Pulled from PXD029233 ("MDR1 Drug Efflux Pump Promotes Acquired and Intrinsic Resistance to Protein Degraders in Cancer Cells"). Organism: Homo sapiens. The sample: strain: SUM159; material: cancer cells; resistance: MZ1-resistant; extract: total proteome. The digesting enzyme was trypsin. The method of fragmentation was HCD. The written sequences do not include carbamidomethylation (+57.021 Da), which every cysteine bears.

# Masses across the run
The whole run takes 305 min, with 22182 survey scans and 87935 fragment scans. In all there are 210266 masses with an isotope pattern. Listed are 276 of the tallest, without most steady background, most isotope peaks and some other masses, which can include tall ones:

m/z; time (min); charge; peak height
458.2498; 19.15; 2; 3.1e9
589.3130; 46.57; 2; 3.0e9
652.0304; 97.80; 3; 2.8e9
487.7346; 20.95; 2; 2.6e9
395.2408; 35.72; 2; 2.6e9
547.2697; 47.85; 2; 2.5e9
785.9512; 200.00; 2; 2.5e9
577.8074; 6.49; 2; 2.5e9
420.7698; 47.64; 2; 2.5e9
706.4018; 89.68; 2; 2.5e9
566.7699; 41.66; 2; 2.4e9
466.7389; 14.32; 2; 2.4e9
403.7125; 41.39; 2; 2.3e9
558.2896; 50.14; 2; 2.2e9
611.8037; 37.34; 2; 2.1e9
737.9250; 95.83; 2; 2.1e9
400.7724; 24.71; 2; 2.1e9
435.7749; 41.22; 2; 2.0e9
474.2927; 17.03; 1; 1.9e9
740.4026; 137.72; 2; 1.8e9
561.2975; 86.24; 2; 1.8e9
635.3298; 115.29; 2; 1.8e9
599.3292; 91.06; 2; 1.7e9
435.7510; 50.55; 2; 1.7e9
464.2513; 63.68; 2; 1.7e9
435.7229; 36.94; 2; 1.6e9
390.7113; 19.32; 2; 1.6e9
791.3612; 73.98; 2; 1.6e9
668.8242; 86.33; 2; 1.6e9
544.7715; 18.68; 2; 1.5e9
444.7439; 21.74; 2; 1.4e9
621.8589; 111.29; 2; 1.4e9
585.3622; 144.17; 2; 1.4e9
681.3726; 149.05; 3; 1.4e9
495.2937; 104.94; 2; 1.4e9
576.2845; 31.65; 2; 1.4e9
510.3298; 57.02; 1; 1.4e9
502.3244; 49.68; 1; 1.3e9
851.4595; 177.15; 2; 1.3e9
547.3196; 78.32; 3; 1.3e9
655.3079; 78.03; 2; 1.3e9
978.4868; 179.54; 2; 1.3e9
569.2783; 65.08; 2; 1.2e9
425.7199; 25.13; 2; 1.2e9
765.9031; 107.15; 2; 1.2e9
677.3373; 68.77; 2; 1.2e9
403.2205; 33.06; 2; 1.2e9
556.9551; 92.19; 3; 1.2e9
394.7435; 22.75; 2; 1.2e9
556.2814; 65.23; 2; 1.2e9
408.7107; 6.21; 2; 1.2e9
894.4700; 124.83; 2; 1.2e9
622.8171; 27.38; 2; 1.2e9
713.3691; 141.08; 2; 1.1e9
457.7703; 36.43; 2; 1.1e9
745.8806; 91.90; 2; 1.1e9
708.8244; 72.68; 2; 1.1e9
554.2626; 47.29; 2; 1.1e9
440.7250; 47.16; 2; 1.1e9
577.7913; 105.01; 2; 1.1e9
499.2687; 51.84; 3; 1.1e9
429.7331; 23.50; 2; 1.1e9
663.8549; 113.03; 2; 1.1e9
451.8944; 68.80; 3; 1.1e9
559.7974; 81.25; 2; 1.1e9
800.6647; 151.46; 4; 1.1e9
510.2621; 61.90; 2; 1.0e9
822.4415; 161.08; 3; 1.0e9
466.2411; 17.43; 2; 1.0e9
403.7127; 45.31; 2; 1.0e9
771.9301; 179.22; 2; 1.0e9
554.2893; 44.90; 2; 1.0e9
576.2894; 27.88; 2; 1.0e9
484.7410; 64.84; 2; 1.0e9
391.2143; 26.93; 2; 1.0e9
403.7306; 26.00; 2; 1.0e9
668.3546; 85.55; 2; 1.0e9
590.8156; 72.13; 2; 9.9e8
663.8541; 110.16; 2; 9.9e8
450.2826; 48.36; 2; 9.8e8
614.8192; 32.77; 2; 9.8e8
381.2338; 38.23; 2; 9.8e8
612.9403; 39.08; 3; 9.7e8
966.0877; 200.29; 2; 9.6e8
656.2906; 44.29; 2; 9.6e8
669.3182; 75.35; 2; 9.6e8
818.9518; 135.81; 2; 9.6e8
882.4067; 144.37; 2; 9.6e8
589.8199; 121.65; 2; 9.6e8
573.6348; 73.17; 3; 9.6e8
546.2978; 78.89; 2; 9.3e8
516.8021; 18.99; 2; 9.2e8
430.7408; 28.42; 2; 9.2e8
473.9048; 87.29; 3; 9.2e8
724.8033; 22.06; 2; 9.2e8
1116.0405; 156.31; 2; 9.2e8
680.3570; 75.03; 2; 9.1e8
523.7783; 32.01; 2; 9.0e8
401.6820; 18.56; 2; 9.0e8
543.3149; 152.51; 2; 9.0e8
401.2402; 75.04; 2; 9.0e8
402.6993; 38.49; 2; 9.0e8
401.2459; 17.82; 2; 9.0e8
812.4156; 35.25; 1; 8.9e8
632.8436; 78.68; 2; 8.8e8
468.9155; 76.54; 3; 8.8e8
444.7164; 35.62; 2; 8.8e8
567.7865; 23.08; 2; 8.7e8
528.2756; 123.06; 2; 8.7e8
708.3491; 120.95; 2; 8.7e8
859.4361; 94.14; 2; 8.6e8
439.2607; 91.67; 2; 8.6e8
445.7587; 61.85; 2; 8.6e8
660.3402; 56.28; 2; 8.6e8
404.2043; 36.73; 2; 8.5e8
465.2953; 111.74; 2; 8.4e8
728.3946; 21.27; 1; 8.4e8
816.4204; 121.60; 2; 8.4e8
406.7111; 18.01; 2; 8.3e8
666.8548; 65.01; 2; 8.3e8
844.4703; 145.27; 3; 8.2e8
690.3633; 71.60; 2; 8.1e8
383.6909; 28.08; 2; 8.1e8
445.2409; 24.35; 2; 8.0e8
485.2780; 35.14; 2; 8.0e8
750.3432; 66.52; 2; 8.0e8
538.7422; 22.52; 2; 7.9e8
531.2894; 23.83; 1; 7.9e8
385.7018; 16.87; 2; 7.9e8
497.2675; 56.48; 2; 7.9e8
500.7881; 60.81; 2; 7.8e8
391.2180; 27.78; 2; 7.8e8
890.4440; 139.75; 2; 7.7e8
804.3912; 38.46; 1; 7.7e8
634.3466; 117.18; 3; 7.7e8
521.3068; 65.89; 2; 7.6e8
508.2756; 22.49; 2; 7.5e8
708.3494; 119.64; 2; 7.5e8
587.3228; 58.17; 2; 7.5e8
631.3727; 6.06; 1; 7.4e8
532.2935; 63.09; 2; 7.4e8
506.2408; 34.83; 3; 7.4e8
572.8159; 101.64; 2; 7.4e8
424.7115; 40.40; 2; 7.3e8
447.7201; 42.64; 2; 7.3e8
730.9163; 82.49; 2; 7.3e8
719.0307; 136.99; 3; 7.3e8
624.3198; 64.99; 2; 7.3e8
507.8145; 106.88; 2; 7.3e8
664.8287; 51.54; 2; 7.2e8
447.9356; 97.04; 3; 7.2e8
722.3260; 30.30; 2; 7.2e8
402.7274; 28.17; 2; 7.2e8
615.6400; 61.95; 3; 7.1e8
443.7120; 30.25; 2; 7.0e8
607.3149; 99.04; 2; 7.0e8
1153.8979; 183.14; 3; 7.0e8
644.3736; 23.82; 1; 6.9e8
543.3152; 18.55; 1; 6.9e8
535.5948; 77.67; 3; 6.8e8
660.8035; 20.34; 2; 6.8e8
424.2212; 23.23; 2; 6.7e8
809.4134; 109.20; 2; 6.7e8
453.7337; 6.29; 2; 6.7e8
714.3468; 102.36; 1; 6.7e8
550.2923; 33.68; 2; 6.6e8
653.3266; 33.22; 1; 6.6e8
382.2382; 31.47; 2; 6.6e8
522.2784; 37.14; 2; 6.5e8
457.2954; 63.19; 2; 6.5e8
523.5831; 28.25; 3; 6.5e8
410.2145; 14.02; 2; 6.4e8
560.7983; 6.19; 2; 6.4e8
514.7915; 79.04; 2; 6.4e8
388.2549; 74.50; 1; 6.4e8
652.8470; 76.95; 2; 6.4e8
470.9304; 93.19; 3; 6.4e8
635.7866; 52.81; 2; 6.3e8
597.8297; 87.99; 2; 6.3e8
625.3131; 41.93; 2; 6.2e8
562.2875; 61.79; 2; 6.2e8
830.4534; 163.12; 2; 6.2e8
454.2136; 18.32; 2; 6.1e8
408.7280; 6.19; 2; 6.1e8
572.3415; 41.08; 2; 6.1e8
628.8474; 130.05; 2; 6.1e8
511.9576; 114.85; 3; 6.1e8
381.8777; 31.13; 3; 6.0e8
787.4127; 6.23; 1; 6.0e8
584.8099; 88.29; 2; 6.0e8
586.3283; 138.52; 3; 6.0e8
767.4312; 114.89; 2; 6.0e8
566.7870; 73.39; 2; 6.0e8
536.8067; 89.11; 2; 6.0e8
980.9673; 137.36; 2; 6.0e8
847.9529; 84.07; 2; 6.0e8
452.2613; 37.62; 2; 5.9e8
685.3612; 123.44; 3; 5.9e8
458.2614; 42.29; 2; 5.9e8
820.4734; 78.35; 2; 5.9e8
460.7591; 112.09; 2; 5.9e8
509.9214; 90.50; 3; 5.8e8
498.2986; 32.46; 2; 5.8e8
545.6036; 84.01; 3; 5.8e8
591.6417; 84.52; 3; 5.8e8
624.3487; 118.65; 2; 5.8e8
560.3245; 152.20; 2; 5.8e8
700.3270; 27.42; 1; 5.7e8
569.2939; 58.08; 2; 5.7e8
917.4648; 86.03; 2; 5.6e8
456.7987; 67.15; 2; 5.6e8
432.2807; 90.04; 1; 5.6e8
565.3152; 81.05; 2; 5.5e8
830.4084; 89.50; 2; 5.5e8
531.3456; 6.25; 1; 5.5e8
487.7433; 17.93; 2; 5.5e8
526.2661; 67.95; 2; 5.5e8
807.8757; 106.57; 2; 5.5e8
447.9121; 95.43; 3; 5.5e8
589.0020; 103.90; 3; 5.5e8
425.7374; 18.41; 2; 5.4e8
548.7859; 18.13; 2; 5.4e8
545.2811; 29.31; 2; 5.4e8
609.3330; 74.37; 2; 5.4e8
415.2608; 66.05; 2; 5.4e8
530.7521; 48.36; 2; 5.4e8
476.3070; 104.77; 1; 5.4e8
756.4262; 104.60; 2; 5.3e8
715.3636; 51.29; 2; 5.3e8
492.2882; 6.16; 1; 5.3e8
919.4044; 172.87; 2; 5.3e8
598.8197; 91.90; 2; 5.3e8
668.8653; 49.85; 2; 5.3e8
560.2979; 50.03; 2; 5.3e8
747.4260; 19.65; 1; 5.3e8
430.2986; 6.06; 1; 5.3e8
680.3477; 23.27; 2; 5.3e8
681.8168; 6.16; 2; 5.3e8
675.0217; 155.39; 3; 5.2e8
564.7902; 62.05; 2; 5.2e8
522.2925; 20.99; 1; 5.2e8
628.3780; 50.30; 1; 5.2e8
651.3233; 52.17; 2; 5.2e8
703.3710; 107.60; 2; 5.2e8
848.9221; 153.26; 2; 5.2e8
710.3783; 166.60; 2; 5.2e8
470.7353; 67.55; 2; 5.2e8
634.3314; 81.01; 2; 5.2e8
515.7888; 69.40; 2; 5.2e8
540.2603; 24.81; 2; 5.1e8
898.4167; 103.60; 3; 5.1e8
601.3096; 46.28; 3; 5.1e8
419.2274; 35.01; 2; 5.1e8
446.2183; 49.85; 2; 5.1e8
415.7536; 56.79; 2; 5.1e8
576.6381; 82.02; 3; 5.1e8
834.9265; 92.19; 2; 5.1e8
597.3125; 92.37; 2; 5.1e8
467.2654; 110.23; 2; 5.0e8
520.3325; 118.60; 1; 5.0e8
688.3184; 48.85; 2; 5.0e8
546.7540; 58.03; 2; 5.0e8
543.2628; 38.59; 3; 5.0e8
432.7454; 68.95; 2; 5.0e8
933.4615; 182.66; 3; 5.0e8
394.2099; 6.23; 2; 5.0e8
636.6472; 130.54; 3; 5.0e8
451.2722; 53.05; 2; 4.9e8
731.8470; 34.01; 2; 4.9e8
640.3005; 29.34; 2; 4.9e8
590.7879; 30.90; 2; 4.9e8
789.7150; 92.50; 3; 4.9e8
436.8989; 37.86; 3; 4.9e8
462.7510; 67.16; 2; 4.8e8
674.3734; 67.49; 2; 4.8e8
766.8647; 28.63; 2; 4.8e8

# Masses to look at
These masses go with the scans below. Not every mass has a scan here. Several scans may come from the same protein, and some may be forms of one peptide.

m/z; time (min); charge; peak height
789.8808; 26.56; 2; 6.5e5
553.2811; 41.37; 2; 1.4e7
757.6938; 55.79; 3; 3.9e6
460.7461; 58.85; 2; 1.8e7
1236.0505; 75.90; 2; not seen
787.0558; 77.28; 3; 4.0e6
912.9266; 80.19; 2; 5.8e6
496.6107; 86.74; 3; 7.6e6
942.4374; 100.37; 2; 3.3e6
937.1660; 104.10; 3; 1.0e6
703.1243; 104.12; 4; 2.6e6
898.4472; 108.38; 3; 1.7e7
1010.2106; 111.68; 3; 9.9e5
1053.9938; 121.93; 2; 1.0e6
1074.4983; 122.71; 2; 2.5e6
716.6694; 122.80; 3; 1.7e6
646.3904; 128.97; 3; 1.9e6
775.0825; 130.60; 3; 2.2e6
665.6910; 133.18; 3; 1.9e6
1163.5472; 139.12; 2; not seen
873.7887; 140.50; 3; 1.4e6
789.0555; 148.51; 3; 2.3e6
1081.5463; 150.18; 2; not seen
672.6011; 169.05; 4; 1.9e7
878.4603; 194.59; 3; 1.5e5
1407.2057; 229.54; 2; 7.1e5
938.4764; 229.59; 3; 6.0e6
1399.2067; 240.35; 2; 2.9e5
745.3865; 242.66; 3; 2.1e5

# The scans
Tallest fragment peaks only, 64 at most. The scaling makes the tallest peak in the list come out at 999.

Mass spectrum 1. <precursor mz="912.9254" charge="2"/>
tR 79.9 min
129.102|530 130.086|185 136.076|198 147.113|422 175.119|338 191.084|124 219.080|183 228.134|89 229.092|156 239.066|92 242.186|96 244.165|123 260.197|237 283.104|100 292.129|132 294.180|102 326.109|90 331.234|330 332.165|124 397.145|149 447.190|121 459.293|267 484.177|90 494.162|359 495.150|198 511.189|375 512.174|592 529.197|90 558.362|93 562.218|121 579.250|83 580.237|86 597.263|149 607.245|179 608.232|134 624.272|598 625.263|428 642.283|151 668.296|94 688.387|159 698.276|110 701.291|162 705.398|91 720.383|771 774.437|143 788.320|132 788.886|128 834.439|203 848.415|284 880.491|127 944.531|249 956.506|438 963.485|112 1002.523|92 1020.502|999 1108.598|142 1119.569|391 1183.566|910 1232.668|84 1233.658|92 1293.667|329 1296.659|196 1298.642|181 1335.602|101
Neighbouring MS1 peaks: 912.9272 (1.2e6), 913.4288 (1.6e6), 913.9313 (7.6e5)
Identified fragments: y1 +K 147.11, y2 +L 260.20, y3 +A 331.23, y4 +Q 459.29, y5 +V 558.36, y6 +M(+15.99) 705.40, y7 +E 834.44, y8 +E 963.49, y9 +G 1020.50, y10 +Y 1183.57, y11 +L 1296.66, b6 529.20, b7 +L 642.28, y1-H2O 129.10, y1-NH3 130.09, y2-H2O 242.19, y9-CH4SO 956.51, y10-CH4SO 1119.57, b4-H2O 283.10, b5-H2O 397.15, b6-H2O 511.19, b6-NH3 512.17, b7-H2O 624.27, b7-NH3 625.26, b8-NH3 788.32, int NL 228.13, int NN 229.09, Imm-Y 136.08
Putative IDs:
- EGGGNNLYGEEM(+15.99)VQALK | almost certain, 99%
Source protein: Glutathione synthetase (GSS, P48637)

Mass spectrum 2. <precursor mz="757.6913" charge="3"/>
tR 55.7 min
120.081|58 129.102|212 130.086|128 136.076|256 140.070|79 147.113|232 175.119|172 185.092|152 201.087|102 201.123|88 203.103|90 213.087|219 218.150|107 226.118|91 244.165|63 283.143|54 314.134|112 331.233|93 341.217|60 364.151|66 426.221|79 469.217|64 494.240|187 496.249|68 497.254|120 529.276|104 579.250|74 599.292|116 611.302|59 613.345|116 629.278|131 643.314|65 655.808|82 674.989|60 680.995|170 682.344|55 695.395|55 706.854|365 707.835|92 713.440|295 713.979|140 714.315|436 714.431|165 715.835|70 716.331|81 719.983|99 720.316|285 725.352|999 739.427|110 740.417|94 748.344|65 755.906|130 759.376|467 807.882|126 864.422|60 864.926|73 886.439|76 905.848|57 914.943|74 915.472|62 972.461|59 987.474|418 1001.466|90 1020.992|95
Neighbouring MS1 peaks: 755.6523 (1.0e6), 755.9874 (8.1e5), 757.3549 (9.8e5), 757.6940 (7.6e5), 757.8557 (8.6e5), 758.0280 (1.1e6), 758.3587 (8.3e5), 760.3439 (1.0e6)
Identified fragments: y1 +K 147.11, y2 +A 218.15, y8 987.47, y8++ 494.24, y12++ 706.85, y14++ +SD 807.88, y15++ +L 864.42, y16++ +T 914.94, y17++ +D 972.46, y18++ +P 1020.99, y18+++ 681.00, y1-H2O 129.10, y1-NH3 130.09, y2-NH3 201.12, b2-H2O 213.09, a2 203.10, int TPD 314.13, int PDTLSD 629.28, y15++ isotope 864.93
Putative IDs:
- ETPDTLSDPQTVPEEEREAK | highly likely, 90%
Source protein: E3 ubiquitin-protein ligase listerin (LTN1, O94822)

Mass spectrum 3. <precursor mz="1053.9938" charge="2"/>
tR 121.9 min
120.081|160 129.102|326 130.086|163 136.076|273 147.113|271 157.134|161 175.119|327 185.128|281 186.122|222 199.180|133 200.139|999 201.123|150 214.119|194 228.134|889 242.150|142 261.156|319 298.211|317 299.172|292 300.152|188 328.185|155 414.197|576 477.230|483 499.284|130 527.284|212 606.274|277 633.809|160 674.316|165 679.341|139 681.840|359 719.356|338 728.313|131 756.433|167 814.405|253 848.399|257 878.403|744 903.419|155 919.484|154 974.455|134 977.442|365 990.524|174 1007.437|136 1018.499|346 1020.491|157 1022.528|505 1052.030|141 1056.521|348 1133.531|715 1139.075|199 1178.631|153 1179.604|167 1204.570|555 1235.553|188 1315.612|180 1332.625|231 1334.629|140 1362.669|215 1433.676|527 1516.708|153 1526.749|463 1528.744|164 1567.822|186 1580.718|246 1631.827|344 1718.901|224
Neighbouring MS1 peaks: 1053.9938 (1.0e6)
Identified fragments: y1 +K 147.11, y2 +N 261.16, y4 +SE 477.23, y5 +E 606.27, y6 +L 719.36, y7 +E 848.40, y8 +E 977.44, y10 +GV 1133.53, y11 +A 1204.57, y12 +Q 1332.63, y13 +T 1433.68, y14 +M(+15.99) 1580.72, b2 +NI 228.13, b3 +A 299.17, b4 +D 414.20, b5 +L 527.28, b6 +M(+15.99) 674.32, b8 +TQ 903.42, b9 +A 974.46, y1-H2O 129.10, y1-NH3 130.09, y12-NH3 1315.61, y14-CH4SO 1516.71, a2 200.14, a5 499.28, int IA-CO 157.13, int IA 185.13
Putative IDs:
- NIADLM(+15.99)TQAGVEELESENK | almost certain, 99%
Source protein: Heat shock factor-binding protein 1 (HSBP1, O75506)

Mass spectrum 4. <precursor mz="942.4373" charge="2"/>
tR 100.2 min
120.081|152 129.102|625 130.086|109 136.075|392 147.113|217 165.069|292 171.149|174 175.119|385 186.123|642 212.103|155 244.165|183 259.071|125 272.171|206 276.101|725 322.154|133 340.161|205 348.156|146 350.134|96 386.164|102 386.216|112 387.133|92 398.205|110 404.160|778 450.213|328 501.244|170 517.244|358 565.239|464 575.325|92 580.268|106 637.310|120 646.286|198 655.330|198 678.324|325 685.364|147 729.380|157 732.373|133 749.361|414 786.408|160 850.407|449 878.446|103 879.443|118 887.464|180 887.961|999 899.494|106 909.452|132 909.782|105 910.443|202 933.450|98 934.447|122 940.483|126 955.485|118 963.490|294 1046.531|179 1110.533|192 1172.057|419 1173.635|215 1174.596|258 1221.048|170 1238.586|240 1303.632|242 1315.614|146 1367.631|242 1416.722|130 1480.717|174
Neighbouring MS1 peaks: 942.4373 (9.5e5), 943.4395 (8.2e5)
Identified fragments: y1 +R 175.12, y9 1110.53, y10 +Q 1238.59, y11 +E 1367.63, y12 +L 1480.72, b2 +M(+15.99)Q 276.10, b3 +Q 404.16, b4 +L 517.24, b5 +E 646.29, b2-CH4SO 212.10, b3-CH4SO 340.16, b3-NH3 387.13, precursor-CH4SO++ 910.44
Putative IDs:
- M(+15.99)QQLEQM(+31.99)LTALDQMR | more likely than not, 65%
- M(+15.99)QQLEQMLTALDQM(+31.99)R | less likely, 25%
Source protein: Signal transducer and activator of transcription 3 (STAT3, P40763)

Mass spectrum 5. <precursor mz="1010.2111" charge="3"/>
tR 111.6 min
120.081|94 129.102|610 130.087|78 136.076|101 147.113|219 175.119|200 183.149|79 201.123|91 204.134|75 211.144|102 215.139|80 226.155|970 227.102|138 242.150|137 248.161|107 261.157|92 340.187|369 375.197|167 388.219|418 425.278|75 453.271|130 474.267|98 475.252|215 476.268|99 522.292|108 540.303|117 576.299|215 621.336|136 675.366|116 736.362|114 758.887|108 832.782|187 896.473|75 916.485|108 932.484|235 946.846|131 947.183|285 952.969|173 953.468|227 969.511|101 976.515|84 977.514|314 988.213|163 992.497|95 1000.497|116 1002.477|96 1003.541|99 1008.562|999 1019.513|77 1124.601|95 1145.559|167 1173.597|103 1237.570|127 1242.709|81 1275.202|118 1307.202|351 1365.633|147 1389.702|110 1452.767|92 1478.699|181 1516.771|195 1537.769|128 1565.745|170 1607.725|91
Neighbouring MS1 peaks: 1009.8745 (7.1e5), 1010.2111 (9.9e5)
Identified fragments: y1 +K 147.11, y2 +T 248.16, y4 +EV 476.27, y13 1516.77, y13++ 758.89, y21++ 1173.60, y24++ +PAV 1307.20, y26+++ +PK 946.85, y1-H2O 129.10, y1-NH3 130.09, y13-CH4SO 1452.77, y24-CH4SO++ 1275.20, precursor-CH4SO+++ 988.21, precursor-H2O+++ 1003.54, y26+++ isotope 947.18
Putative IDs:
- TSPKPAVVETVTTAKPQQIQALM(+15.99)DEVTK via the M+2 peak | about even, 60%
- none of these | about even, 40%
Source protein: Methionine--tRNA ligase, cytoplasmic (MARS1, P56192), if the peptide is right

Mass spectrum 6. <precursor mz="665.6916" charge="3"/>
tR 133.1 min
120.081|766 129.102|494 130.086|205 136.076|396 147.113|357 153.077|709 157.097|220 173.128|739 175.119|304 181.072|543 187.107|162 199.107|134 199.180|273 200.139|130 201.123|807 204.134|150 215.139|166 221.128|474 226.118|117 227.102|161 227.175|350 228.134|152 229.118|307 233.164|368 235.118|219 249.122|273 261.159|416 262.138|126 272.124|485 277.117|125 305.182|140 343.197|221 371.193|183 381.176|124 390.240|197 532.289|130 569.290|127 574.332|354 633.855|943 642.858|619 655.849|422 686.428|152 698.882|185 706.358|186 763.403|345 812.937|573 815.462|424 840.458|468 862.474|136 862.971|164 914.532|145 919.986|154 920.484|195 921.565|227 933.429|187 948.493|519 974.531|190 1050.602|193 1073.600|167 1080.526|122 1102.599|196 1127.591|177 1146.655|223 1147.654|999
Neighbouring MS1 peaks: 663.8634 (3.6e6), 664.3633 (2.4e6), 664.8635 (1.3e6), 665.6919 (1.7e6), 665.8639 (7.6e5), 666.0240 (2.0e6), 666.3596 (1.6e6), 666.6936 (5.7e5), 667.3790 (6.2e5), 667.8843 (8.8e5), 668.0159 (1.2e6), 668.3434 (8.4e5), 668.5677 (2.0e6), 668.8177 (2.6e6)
Identified fragments: y1 +K 147.11, y2 +G 204.13, y3 +T 305.18, y5 +TY 569.29, y13++ 698.88, y14++ +E 763.40, y15++ +V 812.94, y16++ +V 862.47, y17++ +D 919.99, y18++ +G 948.49, b2 +VG 157.10, b3 +D 272.12, b4 +V 371.19, y1-NH3 130.09, y2-NH3 187.11, a2 129.10, a4 343.20, int VEFR 532.29, Imm-F 120.08, Imm-Y 136.08, y16++ isotope 862.97, y17++ isotope 920.48
Putative IDs:
- VGDVVEFRGPSGLLTYTGK | almost certain, 99%
Source protein: NADH-cytochrome b5 reductase 1 (CYB5R1, Q9UHQ9)

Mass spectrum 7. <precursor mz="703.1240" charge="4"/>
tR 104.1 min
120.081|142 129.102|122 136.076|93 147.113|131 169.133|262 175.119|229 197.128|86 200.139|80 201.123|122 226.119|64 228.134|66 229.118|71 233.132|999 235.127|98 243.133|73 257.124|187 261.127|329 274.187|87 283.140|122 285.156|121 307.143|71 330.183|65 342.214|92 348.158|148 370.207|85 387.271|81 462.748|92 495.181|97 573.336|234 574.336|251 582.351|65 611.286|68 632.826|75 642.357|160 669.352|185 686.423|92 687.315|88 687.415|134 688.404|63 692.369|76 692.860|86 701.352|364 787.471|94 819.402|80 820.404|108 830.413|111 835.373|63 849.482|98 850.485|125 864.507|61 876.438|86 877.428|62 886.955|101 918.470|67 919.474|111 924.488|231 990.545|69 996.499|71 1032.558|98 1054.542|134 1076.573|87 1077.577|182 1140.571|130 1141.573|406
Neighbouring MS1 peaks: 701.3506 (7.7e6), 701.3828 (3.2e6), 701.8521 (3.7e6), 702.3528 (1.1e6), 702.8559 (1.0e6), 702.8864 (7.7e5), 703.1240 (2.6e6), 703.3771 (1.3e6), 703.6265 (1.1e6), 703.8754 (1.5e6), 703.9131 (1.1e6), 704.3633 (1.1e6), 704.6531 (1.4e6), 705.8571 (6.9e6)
Identified fragments: y1 +R 175.12, y6 642.36, y9 +PGQ 924.49, y9++ 462.75, b12++ 692.37, b14++ +EM(+15.99) 830.41, b15++ +L 886.96
Putative IDs:
- KVQQELSRPGM(+15.99)LEM(+15.99)LLPGQPEAVAR | highly likely, 90%
Source protein: Glutathione synthetase (GSS, P48637)

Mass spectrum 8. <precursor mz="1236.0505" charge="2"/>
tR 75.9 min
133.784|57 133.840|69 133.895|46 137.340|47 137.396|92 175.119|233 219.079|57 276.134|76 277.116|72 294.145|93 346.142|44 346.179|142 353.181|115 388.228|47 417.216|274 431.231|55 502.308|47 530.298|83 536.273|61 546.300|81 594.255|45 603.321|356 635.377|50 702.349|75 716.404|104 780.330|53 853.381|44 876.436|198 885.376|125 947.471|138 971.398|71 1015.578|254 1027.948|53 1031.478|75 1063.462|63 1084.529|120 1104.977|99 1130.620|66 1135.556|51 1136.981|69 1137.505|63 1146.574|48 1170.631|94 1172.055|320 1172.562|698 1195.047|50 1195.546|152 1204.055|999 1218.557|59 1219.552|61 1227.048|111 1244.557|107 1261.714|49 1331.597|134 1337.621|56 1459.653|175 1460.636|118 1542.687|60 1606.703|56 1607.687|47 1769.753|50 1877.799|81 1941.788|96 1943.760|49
Identified fragments: y1 +R 175.12, y3 +NV 388.23, y5 +GT 546.30, y6 +G 603.32, y7 +I 716.40, y8 +C 876.44, y9 +A 947.47, y10 +H 1084.53, y11 +C 1244.56, y12 +S 1331.60, y14 +GA 1459.65, y16 +YM(+15.99) 1769.75, y16++ 885.38, y18 +GD 1941.79, y18++ 971.40, y19++ +L 1027.95, y20++ +A 1063.46, y21++ +M(+15.99) 1136.98, b3 +VVM(+15.99) 346.18, b4 +A 417.22, b5 +L 530.30, b7 +GD 702.35, y15-CH4SO 1542.69, y16-CH4SO++ 853.38, y18-CH4SO 1877.80, y21-CH4SO++ 1104.98, b14-CH4SO 1460.64, a5 502.31, precursor-CH4SO++ 1204.06, precursor-H2O++ 1227.05, int VM(+15.99)AL 431.23
Putative IDs:
- VVM(+15.99)ALGDYM(+15.99)GASCHACIGGTNVR | almost certain, 99%
Source protein: Eukaryotic initiation factor 4A-I (EIF4A1, P60842)

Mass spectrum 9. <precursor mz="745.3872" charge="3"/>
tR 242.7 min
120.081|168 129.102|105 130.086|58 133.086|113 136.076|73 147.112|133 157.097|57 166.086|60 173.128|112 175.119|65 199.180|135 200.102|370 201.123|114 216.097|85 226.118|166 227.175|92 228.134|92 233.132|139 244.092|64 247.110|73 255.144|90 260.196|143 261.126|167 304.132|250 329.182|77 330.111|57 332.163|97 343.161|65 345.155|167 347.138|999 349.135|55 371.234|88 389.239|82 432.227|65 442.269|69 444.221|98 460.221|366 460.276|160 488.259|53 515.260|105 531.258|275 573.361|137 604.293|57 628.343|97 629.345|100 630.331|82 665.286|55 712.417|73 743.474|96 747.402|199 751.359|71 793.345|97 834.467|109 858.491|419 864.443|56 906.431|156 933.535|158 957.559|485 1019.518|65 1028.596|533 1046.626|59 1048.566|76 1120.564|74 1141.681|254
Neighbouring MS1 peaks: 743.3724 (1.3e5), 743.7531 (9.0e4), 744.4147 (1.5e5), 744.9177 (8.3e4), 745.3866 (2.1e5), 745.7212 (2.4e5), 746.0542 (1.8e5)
Identified fragments: none
Putative IDs: unknown

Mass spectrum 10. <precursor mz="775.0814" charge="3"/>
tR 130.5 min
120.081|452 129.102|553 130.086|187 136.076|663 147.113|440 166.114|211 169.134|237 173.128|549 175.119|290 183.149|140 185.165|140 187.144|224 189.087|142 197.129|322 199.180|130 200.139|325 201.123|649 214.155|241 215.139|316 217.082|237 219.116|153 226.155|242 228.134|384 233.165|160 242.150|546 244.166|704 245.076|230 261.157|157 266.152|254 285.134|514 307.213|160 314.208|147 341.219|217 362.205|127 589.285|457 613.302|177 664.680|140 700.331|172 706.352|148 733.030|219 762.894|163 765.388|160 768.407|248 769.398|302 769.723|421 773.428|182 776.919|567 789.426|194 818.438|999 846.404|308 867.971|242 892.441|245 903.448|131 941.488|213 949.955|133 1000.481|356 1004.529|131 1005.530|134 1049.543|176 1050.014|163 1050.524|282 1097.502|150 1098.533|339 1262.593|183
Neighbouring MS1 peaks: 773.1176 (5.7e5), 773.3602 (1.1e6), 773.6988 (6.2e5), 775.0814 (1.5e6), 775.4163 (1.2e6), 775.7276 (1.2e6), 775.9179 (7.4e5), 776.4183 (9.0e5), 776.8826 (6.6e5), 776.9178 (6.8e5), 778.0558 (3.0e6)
Identified fragments: y1 +K 147.11, y2 +P 244.17, y6++ 341.22, y15++ 818.44, y16++ +V 867.97, y17++ +M(+15.99) 941.49, y18++ +Q 1005.53, b2 +SL 201.12, b3 +L 314.21, y1-H2O 129.10, y1-NH3 130.09, y2-H2O 226.16, a2 173.13
Putative IDs:
- SLLQM(+15.99)VPLDEGASERPLQVPK | highly likely, 90%
Source protein: Inositol polyphosphate 5-phosphatase OCRL (OCRL, Q01968)

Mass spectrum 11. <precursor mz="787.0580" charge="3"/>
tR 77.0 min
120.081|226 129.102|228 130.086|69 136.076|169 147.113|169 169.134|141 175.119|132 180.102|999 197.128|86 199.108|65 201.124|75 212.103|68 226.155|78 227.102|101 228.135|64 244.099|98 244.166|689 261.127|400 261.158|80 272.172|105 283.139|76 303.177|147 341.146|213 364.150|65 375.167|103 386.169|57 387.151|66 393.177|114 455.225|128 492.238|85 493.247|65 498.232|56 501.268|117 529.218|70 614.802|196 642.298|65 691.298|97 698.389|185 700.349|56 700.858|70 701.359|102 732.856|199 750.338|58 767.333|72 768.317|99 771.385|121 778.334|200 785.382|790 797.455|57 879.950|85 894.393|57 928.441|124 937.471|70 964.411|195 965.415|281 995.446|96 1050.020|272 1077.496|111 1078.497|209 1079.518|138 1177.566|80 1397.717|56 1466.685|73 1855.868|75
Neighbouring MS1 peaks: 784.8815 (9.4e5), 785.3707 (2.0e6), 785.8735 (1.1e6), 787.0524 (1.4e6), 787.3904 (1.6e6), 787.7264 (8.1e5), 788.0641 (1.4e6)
Identified fragments: y1 +K 147.11, y2 +P 244.17, y3++ +D 180.10, y6 +PNK 698.39, y7 +V 797.46, y13 1397.72, y16++ +PTY 879.95, y19++ +PEN 1050.02, y19+++ 700.35, b2 +LM(+15.99) 261.13, y1-H2O 129.10, y1-NH3 130.09, y2-H2O 226.16, b2-CH4SO 197.13, int PEN 341.15, int YAE 364.15, int PNKD 455.23, Imm-Y 136.08
Putative IDs:
- LM(+15.99)PENPTYAETAVEVPNKDPK | highly likely, 90%
Source protein: E3 ubiquitin-protein ligase listerin (LTN1, O94822)

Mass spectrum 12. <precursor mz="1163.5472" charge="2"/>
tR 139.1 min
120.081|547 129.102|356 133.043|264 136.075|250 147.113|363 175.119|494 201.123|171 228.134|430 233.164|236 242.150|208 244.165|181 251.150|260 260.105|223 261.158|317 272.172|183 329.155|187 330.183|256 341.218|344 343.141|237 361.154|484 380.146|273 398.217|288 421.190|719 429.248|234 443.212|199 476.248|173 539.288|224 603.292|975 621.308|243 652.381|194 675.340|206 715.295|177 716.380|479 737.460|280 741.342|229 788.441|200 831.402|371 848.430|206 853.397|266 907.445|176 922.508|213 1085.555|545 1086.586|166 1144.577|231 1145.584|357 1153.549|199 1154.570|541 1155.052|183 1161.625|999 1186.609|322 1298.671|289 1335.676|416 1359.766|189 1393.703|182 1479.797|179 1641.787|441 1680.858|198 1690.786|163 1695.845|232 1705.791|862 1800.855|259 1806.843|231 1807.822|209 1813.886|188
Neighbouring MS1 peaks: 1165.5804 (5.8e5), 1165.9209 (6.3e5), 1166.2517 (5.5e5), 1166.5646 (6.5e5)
Identified fragments: y1 +R 175.12, y2 +P 272.17, y5 +PM(+15.99)S 603.29, y6 +L 716.38, y7 +D 831.40, y15 1705.79, y15++ 853.40, y16 +T 1806.84, b2 +FI 261.16, b3 +C 421.19, b5 +VT 621.31, y6-CH4SO 652.38, y15-CH4SO 1641.79, a2 233.16, int CVT-H2O 343.14, int CVT 361.15, Imm-F 120.08, Imm-C(cam) 133.04
Putative IDs:
- FICVTPTTCSNTIDLPM(+15.99)SPR | highly likely, 90%
Source protein: Signal transducer and activator of transcription 3 (STAT3, P40763)

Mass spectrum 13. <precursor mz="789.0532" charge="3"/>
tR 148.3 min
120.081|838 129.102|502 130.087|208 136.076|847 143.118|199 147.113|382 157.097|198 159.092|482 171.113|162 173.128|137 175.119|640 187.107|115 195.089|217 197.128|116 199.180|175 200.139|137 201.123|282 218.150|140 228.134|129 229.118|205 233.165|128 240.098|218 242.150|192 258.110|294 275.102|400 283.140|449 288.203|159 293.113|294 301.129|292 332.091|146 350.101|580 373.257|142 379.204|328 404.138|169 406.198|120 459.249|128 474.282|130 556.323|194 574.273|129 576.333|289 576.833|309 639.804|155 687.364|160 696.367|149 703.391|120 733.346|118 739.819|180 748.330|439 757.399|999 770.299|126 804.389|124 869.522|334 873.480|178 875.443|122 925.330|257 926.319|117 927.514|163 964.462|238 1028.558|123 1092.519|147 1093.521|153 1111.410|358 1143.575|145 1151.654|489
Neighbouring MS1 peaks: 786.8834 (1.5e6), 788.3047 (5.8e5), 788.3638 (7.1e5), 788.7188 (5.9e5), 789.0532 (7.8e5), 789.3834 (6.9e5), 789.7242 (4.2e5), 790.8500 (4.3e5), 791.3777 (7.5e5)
Identified fragments: y1 +R 175.12, y3 +IW 474.28, y6 +PAD 757.40, y6++ 379.20, y8 +GI 927.51, y9 +T 1028.56, y10 +D 1143.58, b6 556.32, b7 +F 703.39, b9 +GD 875.44, b11 +M(+15.99)A 1093.52, b16++ 804.39, Imm-F 120.08, Imm-W 159.09
Putative IDs:
- SRGVGVFGDM(+15.99)AQDTGIPADIWR via the M+1 peak | more likely than not, 80%
- SRGVGVFGDM(+15.99)AQ(+0.98)DTGIPADIWR | less likely, 10%
Source protein: Methionine--tRNA ligase, cytoplasmic (MARS1, P56192)

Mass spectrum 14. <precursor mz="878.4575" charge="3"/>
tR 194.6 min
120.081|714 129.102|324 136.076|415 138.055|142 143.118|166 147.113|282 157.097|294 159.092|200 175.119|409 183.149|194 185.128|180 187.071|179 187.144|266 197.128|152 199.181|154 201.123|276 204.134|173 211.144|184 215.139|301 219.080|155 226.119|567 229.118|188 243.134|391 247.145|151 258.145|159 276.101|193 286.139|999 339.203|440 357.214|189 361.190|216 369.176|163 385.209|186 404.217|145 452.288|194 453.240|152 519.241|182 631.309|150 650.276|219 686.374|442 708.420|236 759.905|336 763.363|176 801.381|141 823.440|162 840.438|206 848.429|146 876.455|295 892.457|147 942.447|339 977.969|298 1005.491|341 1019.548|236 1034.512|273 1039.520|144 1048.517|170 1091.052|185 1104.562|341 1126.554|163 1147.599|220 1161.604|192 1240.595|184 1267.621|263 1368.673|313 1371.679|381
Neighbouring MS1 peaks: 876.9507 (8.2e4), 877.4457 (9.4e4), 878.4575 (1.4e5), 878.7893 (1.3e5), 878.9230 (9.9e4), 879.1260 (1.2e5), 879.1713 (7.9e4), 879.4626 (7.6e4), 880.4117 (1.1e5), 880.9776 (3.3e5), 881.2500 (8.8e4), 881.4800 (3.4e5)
Identified fragments: none
Putative IDs: unknown

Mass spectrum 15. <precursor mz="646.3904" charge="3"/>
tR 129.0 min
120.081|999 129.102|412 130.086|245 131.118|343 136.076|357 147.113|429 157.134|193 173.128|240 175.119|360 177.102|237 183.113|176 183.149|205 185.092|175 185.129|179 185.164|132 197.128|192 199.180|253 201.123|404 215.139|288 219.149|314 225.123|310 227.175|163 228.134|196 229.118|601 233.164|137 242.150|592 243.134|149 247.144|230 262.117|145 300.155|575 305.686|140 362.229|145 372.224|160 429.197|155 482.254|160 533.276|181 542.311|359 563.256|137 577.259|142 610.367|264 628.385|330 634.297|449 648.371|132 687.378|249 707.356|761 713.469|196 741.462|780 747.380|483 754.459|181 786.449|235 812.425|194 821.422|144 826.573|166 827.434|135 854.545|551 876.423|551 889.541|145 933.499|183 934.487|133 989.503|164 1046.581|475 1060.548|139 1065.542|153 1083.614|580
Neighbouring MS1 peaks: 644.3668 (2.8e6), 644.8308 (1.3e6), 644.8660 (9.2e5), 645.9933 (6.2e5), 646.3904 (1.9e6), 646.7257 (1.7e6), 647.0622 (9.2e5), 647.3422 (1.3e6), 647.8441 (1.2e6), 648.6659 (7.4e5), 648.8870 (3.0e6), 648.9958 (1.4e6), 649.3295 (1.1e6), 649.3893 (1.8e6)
Identified fragments: y1 +K 147.11, y6 687.38, y7 +V 786.45, y10 +PSI 1083.61, y10++ 542.31, b7 741.46, b8 +I 854.55, y1-H2O 129.10, y1-NH3 130.09, b6-H2O 610.37, b6-H2O++ 305.69, b7-H2O++ 362.23, a7 713.47
Putative IDs:
- RTVAVTIIPSIVNANQIK | highly likely, 90%
Source protein: Copper-transporting ATPase 1 (ATP7A, Q04656)
Likely also present: LDALEIACEVR [z=2] - y1 175.12, b2 229.12, b3 300.16, y4 563.26, y5 634.30, y6 747.38, y7 876.42, y8 989.50, y9 1060.55

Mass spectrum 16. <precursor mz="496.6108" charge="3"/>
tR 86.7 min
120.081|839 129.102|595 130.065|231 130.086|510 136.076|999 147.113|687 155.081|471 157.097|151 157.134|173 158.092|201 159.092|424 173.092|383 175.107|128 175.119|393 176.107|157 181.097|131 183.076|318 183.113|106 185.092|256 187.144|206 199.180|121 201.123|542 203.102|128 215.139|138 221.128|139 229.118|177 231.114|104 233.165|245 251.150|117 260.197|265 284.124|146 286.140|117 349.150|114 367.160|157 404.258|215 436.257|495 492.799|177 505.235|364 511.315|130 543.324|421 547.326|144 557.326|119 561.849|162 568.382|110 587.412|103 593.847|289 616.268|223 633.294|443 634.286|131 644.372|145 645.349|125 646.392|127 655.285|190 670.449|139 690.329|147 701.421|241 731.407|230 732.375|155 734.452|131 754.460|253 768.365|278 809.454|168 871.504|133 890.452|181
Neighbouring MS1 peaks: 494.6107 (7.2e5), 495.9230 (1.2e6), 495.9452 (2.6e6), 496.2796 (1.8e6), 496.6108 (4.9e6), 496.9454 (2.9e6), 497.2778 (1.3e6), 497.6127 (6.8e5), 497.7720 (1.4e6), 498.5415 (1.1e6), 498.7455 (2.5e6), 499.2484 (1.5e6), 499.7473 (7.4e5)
Identified fragments: y1 +K 147.11, y2 +L 260.20, y3++ +L 187.14, y5 +LT 587.41, y6 +M(+15.99) 734.45, y7 +H 871.50, y7++ 436.26, y8++ +L 492.80, y9++ +T 543.32, y10++ +T 593.85, y11++ +T 644.37, y1-H2O 129.10, y1-NH3 130.09, y6-CH4SO 670.45, y7-CH4SO++ 404.26, y10-CH4SO++ 561.85, b2-H2O 183.08, b3-H2O 284.12, a2 173.09
Putative IDs:
- EATTTLHM(+15.99)LTLLK | almost certain, 99%
Source protein: RRP12-like protein (RRP12, Q5JTH9)

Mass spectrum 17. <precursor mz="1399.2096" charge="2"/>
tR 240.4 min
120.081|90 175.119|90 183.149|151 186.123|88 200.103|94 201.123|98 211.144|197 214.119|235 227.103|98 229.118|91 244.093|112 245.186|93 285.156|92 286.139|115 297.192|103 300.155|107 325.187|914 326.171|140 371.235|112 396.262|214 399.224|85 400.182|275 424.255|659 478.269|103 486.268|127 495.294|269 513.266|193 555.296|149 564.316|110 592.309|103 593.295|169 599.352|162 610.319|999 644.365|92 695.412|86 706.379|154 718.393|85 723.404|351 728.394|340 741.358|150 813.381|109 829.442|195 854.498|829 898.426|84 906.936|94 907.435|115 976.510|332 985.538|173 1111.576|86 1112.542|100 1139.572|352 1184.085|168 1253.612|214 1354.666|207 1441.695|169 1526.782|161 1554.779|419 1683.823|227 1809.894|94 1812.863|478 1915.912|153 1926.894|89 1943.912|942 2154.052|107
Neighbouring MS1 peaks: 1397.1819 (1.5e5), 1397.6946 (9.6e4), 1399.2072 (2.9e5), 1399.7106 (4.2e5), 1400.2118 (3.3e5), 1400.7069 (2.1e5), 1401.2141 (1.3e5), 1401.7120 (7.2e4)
Identified fragments: y2 +LI 245.19, y6 644.37, y8 +PL 854.50, y9 +M 985.54, b4 486.27, b5 +I 599.35, b6 +E 728.39, b7 +T 829.44, b8 +F 976.51, b9 +Y 1139.57, b10 +N 1253.61, b11 +T 1354.67, b12 +S 1441.70, b13 +I 1554.78, b14 +E 1683.82, b15 +E 1812.86, b15++ 906.94, b16 +M 1943.91, b18 +PL 2154.05, b20++ +NV 1184.09, y14-H2O 1526.78, b15-NH3++ 898.43, b16-NH3 1926.89, a9 1111.58, a16 1915.91, int PL-CO 183.15, int NV-CO 186.12, int SI 201.12, int PL 211.14, int NV 214.12, int DI 229.12, int NVA 285.16, int VAD 286.14, int ADL 300.16, int PLN 325.19, int VADL 399.22, int NVAD 400.18, int PLNV 424.26, int PLNVA 495.29, int PLNVAD 610.32, Imm-F 120.08, b15++ isotope 907.44
Putative IDs:
- TLRDIETFYNTSIEEMPLNVADLI | almost certain, 99%
Source protein: Eukaryotic initiation factor 4A-I (EIF4A1, P60842)

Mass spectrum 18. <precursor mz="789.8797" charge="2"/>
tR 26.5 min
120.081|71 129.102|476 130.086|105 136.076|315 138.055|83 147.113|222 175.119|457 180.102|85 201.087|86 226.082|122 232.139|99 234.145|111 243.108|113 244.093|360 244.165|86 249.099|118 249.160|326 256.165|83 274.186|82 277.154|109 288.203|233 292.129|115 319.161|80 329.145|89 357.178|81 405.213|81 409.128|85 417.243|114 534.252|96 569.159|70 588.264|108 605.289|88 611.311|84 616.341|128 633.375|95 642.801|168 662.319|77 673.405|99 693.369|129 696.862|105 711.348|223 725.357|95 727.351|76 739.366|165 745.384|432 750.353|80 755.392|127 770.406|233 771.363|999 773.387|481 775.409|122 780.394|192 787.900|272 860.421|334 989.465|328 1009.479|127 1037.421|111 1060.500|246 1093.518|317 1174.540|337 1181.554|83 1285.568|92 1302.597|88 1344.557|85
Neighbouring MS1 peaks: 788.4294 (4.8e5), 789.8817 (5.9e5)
Identified fragments: y1 +R 175.12, y2 +L 288.20, y3 +E 417.24, y6 +NNQ 773.39, y7 +S 860.42, y8 +E 989.47, y9 +A 1060.50, y10 +N 1174.54, y11 +Q 1302.60, b2 +LY 277.15, b3 +Q 405.21, y11-NH3 1285.57, y11-H2O++ 642.80, a2 249.16, Imm-Y 136.08
Putative IDs:
- LYQNAESNNQELR | almost certain, 99%
Source protein: Angiogenic factor with G patch and FHA domains 1 (AGGF1, Q8N302)

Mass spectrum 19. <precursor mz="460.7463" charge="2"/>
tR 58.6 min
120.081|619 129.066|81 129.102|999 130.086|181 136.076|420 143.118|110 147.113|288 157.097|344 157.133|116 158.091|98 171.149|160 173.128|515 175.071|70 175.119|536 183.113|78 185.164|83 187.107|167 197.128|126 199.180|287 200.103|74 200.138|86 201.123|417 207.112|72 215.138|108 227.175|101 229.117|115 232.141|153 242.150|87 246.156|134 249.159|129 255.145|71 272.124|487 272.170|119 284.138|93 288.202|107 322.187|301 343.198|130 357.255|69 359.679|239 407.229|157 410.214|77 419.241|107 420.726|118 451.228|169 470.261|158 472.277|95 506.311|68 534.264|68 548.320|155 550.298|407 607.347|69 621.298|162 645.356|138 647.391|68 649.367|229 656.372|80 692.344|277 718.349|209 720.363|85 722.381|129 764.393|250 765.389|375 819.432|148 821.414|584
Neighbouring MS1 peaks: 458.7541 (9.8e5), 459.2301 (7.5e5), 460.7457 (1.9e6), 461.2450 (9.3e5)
Identified fragments: y1 +R 175.12, y2 +F 322.19, y3 +E 451.23, y4 +V 550.30, y5 +V 649.37, y6 +D 764.39, y7 +G 821.41, b2 +VG 157.10, b3 +D 272.12, b5 +VV 470.26, y1-NH3 158.09, a2 129.10, int VE-CO 201.12, int VE 229.12, Imm-F 120.08
Putative IDs:
- VGDVVEFR | almost certain, 99%
Source protein: NADH-cytochrome b5 reductase 1 (CYB5R1, Q9UHQ9)

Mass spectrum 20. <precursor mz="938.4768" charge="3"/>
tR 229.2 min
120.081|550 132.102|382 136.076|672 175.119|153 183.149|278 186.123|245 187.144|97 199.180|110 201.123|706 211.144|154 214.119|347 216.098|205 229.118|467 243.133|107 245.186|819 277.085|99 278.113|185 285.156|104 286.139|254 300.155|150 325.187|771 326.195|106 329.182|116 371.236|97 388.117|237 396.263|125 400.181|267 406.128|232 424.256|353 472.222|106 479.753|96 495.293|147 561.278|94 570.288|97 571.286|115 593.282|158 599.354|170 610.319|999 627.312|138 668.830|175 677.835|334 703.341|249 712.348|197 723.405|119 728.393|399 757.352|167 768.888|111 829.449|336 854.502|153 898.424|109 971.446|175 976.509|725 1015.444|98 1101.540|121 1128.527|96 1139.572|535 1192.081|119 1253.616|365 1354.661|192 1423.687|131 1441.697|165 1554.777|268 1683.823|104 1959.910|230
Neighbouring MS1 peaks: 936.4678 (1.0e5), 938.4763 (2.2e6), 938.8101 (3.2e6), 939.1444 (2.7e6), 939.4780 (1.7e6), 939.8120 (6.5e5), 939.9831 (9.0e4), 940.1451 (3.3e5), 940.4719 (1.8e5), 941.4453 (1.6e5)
Relative to scan 17, this peptide measures about 16.00 Da heavier. Recurring here: scan 17's b9, b10, b11, b12, b13, b14, y2 and y8. Moved by the same mass, divided by the ion's charge: that scan's b16 to 1959.91, b20++ to 1192.08.
Identified fragments: y1 +I 132.10, y2 +L 245.19, y8 854.50, b3 +TLR 371.24, b3++ 186.12, b5 +DI 599.35, b6 +E 728.39, b7 +T 829.45, b8 +F 976.51, b9 +Y 1139.57, b9++ 570.29, b10 +N 1253.62, b10++ 627.31, b11 +T 1354.66, b11++ 677.84, b12 +S 1441.70, b13 +I 1554.78, b14 +E 1683.82, b16 +EM(+15.99) 1959.91, b20++ 1192.08, b8-H2O++ 479.75, b11-H2O++ 668.83, b12-H2O 1423.69, b12-H2O++ 712.35, b13-H2O++ 768.89, b15-NH3++ 898.42, b16-H2O++ 971.45, a2 187.14, int PL-CO 183.15, int SI 201.12, int PL 211.14, int NV 214.12, int NT 216.10, int DI 229.12, int IE 243.13, int EM(+15.99) 277.09, int YN 278.11, int NVA 285.16, int VAD 286.14, int ADL 300.16, int PLN 325.19, int EEM(+15.99)-H2O 388.12, int NVAD 400.18, int EEM(+15.99) 406.13, int PLNV 424.26, int M(+15.99)PLN 472.22, int PLNVA 495.29, int PLNVAD 610.32, Imm-F 120.08, Imm-Y 136.08
Putative IDs:
- TLRDIETFYNTSIEEM(+15.99)PLNVADLI | highly likely, 90%
Source protein: Eukaryotic initiation factor 4A-I (EIF4A1, P60842)

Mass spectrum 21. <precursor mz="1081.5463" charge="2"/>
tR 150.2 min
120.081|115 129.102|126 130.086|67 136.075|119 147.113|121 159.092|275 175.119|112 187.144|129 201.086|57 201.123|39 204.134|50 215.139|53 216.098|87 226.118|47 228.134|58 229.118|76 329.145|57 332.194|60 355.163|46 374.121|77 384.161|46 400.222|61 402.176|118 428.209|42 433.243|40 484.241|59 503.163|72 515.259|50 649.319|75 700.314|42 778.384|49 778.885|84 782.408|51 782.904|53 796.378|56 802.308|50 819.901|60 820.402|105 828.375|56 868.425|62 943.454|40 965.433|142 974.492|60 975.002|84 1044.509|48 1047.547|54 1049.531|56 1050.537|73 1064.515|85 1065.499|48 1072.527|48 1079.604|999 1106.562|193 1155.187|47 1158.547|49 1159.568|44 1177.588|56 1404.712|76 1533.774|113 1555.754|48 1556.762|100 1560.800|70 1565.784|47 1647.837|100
Identified fragments: y1 +K 147.11, y4 +SSY 484.24, y6 +TD 700.31, y7 +Q 828.38, y8 +H 965.43, y10 +LV 1177.59, y12 +NL 1404.71, y14 +GV 1560.80, y15 +S 1647.84, b2 +NT 216.10, b3 +W 402.18, b4 +L 515.26, y1-H2O 129.10, y1-NH3 130.09, y10-H2O 1159.57, Imm-Y 136.08, Imm-W 159.09
Putative IDs:
- NTWLSGVNLLVHQTDSSYK | almost certain, 99%
Source protein: E3 ubiquitin-protein ligase listerin (LTN1, O94822)

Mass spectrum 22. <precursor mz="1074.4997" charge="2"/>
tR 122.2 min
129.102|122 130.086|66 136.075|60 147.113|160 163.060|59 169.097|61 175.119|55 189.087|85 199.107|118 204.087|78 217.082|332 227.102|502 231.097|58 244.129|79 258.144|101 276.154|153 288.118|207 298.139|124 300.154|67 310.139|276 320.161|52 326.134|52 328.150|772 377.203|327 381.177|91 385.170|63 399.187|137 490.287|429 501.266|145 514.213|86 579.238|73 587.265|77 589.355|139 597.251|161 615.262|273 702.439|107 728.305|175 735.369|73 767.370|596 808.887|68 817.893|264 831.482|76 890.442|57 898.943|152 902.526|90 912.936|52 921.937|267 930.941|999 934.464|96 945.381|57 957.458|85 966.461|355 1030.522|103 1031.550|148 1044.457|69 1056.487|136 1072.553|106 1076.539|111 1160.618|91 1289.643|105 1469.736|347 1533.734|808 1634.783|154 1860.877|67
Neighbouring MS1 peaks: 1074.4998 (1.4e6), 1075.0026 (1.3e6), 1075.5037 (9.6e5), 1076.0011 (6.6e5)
Identified fragments: y1 +K 147.11, y2 +E 276.15, y3 +T 377.20, y4 +L 490.29, y5 +V 589.36, y6 +L 702.44, y7 +E 831.48, y8 +A 902.53, y11 +EEE 1289.64, y13 +PM(+15.99) 1533.73, y13++ 767.37, y14 +T 1634.78, y14++ 817.89, y16 +PE 1860.88, y16++ 930.94, y17++ +A 966.46, b2 +SE 217.08, b3 +A 288.12, b4 +P 385.17, b5 +E 514.21, b6 +T 615.26, y1-H2O 129.10, y1-NH3 130.09, y2-H2O 258.14, y13-CH4SO 1469.74, y13-CH4SO++ 735.37, y14-H2O++ 808.89, y16-CH4SO++ 898.94, y16-H2O++ 921.94, y17-CH4SO++ 934.46, y17-H2O++ 957.46, b6-H2O 597.25, a2 189.09, a6 587.27, int AP 169.10, int TP 199.11, int PE 227.10, int ET 231.10, int EAP 298.14, int PET-H2O 310.14, int PET 328.15, int APET 399.19
Putative IDs:
- SEAPETPM(+15.99)EEEAELVLTEK | almost certain, 99%
Source protein: RRP12-like protein (RRP12, Q5JTH9)

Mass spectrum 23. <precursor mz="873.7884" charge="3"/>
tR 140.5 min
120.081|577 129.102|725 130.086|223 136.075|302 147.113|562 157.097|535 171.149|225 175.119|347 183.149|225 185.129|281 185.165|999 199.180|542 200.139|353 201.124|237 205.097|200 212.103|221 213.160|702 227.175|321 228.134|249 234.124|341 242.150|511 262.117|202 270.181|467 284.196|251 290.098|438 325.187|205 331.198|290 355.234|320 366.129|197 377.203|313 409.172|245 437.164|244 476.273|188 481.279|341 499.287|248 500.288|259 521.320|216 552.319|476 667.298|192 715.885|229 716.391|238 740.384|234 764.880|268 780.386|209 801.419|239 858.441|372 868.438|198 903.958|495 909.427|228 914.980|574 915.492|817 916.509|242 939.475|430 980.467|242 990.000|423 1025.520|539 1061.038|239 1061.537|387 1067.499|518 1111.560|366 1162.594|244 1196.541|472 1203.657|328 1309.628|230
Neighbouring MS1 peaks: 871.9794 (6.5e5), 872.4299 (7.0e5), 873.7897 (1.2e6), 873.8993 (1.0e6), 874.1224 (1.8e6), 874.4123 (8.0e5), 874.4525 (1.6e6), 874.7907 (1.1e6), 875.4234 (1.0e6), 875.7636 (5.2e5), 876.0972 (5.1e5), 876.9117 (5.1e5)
Identified fragments: y1 +K 147.11, y3 +TE 377.20, y4 +V 476.27, y15++ 740.38, y17++ +QQ 868.44, y18++ +A 903.96, y19++ +A 939.48, y20++ +T 990.00, y21++ +A 1025.52, y22++ +A 1061.04, y23++ +T 1111.56, b1 +(+43.01)-L 157.10, b2 +L 270.18, b4 +QT 499.29, y1-NH3 130.09, b4-H2O 481.28, b5-H2O 552.32, a1 129.10, int AAV 242.15, y22++ isotope 1061.54
Putative IDs:
- (+43.01)-LLQTAATAAQQGGQANHPTAAVVTEK | more likely than not, 80%
- none of these | less likely, 20%
Source protein: Signal transducer and activator of transcription 3 (STAT3, P40763), if the peptide is right

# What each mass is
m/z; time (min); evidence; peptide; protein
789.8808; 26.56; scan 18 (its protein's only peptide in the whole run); LYQNAESNNQELR; AGGF1 (rests on one peptide)
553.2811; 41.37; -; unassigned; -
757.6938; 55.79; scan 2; ETPDTLSDPQTVPEEEREAK; LTN1
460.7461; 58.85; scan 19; VGDVVEFR; CYB5R1
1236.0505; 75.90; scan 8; VVM(+15.99)ALGDYM(+15.99)GASCHACIGGTNVR; EIF4A1
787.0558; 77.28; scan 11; LM(+15.99)PENPTYAETAVEVPNKDPK; LTN1
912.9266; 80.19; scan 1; EGGGNNLYGEEM(+15.99)VQALK; GSS
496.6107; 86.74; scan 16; EATTTLHM(+15.99)LTLLK; RRP12
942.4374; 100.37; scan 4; M(+15.99)QQLEQM(+31.99)LTALDQMR (site uncertain); STAT3
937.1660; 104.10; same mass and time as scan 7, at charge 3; KVQQELSRPGM(+15.99)LEM(+15.99)LLPGQPEAVAR; GSS
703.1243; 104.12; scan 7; KVQQELSRPGM(+15.99)LEM(+15.99)LLPGQPEAVAR; GSS
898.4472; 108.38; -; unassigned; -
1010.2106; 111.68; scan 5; TSPKPAVVETVTTAKPQQIQALM(+15.99)DEVTK via the M+2 peak (uncertain); MARS1, if the peptide is right
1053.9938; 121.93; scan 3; NIADLM(+15.99)TQAGVEELESENK; HSBP1
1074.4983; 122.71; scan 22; SEAPETPM(+15.99)EEEAELVLTEK; RRP12
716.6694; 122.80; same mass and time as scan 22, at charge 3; SEAPETPM(+15.99)EEEAELVLTEK; RRP12
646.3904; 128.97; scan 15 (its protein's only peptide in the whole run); RTVAVTIIPSIVNANQIK; ATP7A (rests on one peptide)
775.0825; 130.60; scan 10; SLLQM(+15.99)VPLDEGASERPLQVPK; OCRL
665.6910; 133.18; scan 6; VGDVVEFRGPSGLLTYTGK; CYB5R1
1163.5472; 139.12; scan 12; FICVTPTTCSNTIDLPM(+15.99)SPR; STAT3
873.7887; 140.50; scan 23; (+43.01)-LLQTAATAAQQGGQANHPTAAVVTEK (uncertain); STAT3, if the peptide is right
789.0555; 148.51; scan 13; SRGVGVFGDM(+15.99)AQDTGIPADIWR via the M+1 peak (uncertain); MARS1
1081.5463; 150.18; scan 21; NTWLSGVNLLVHQTDSSYK; LTN1
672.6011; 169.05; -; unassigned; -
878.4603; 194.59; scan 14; unassigned; -
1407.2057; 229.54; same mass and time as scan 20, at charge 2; TLRDIETFYNTSIEEM(+15.99)PLNVADLI; EIF4A1
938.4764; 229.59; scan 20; TLRDIETFYNTSIEEM(+15.99)PLNVADLI; EIF4A1
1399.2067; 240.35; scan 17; TLRDIETFYNTSIEEMPLNVADLI; EIF4A1
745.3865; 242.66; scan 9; unassigned; -

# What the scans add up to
- Scans 1 and 7: 2 peptides of Glutathione synthetase (GSS, P48637). These scans cover residues 306-330 and 368-384 of its 474 residues.
- Scans 2, 11 and 21: 3 peptides of E3 ubiquitin-protein ligase listerin (LTN1, O94822). These scans cover residues 201-220, 873-891 and 1519-1539 of its 1766 residues.
- Scans 4 and 12: 2 peptides of Signal transducer and activator of transcription 3 (STAT3, P40763). These scans cover residues 200-214 and 710-729 of its 770 residues. Scan 23 may belong here too.
- Scans 6 and 19: 2 peptides of NADH-cytochrome b5 reductase 1 (CYB5R1, Q9UHQ9). These scans cover residues 140-158 of its 305 residues.
- Scans 8, 17 and 20: 2 peptides of Eukaryotic initiation factor 4A-I (EIF4A1, P60842). These scans cover residues 119-141 and 383-406 of its 406 residues.
- Scans 16 and 22: 2 peptides of RRP12-like protein (RRP12, Q5JTH9). These scans cover residues 72-90 and 300-312 of its 1297 residues.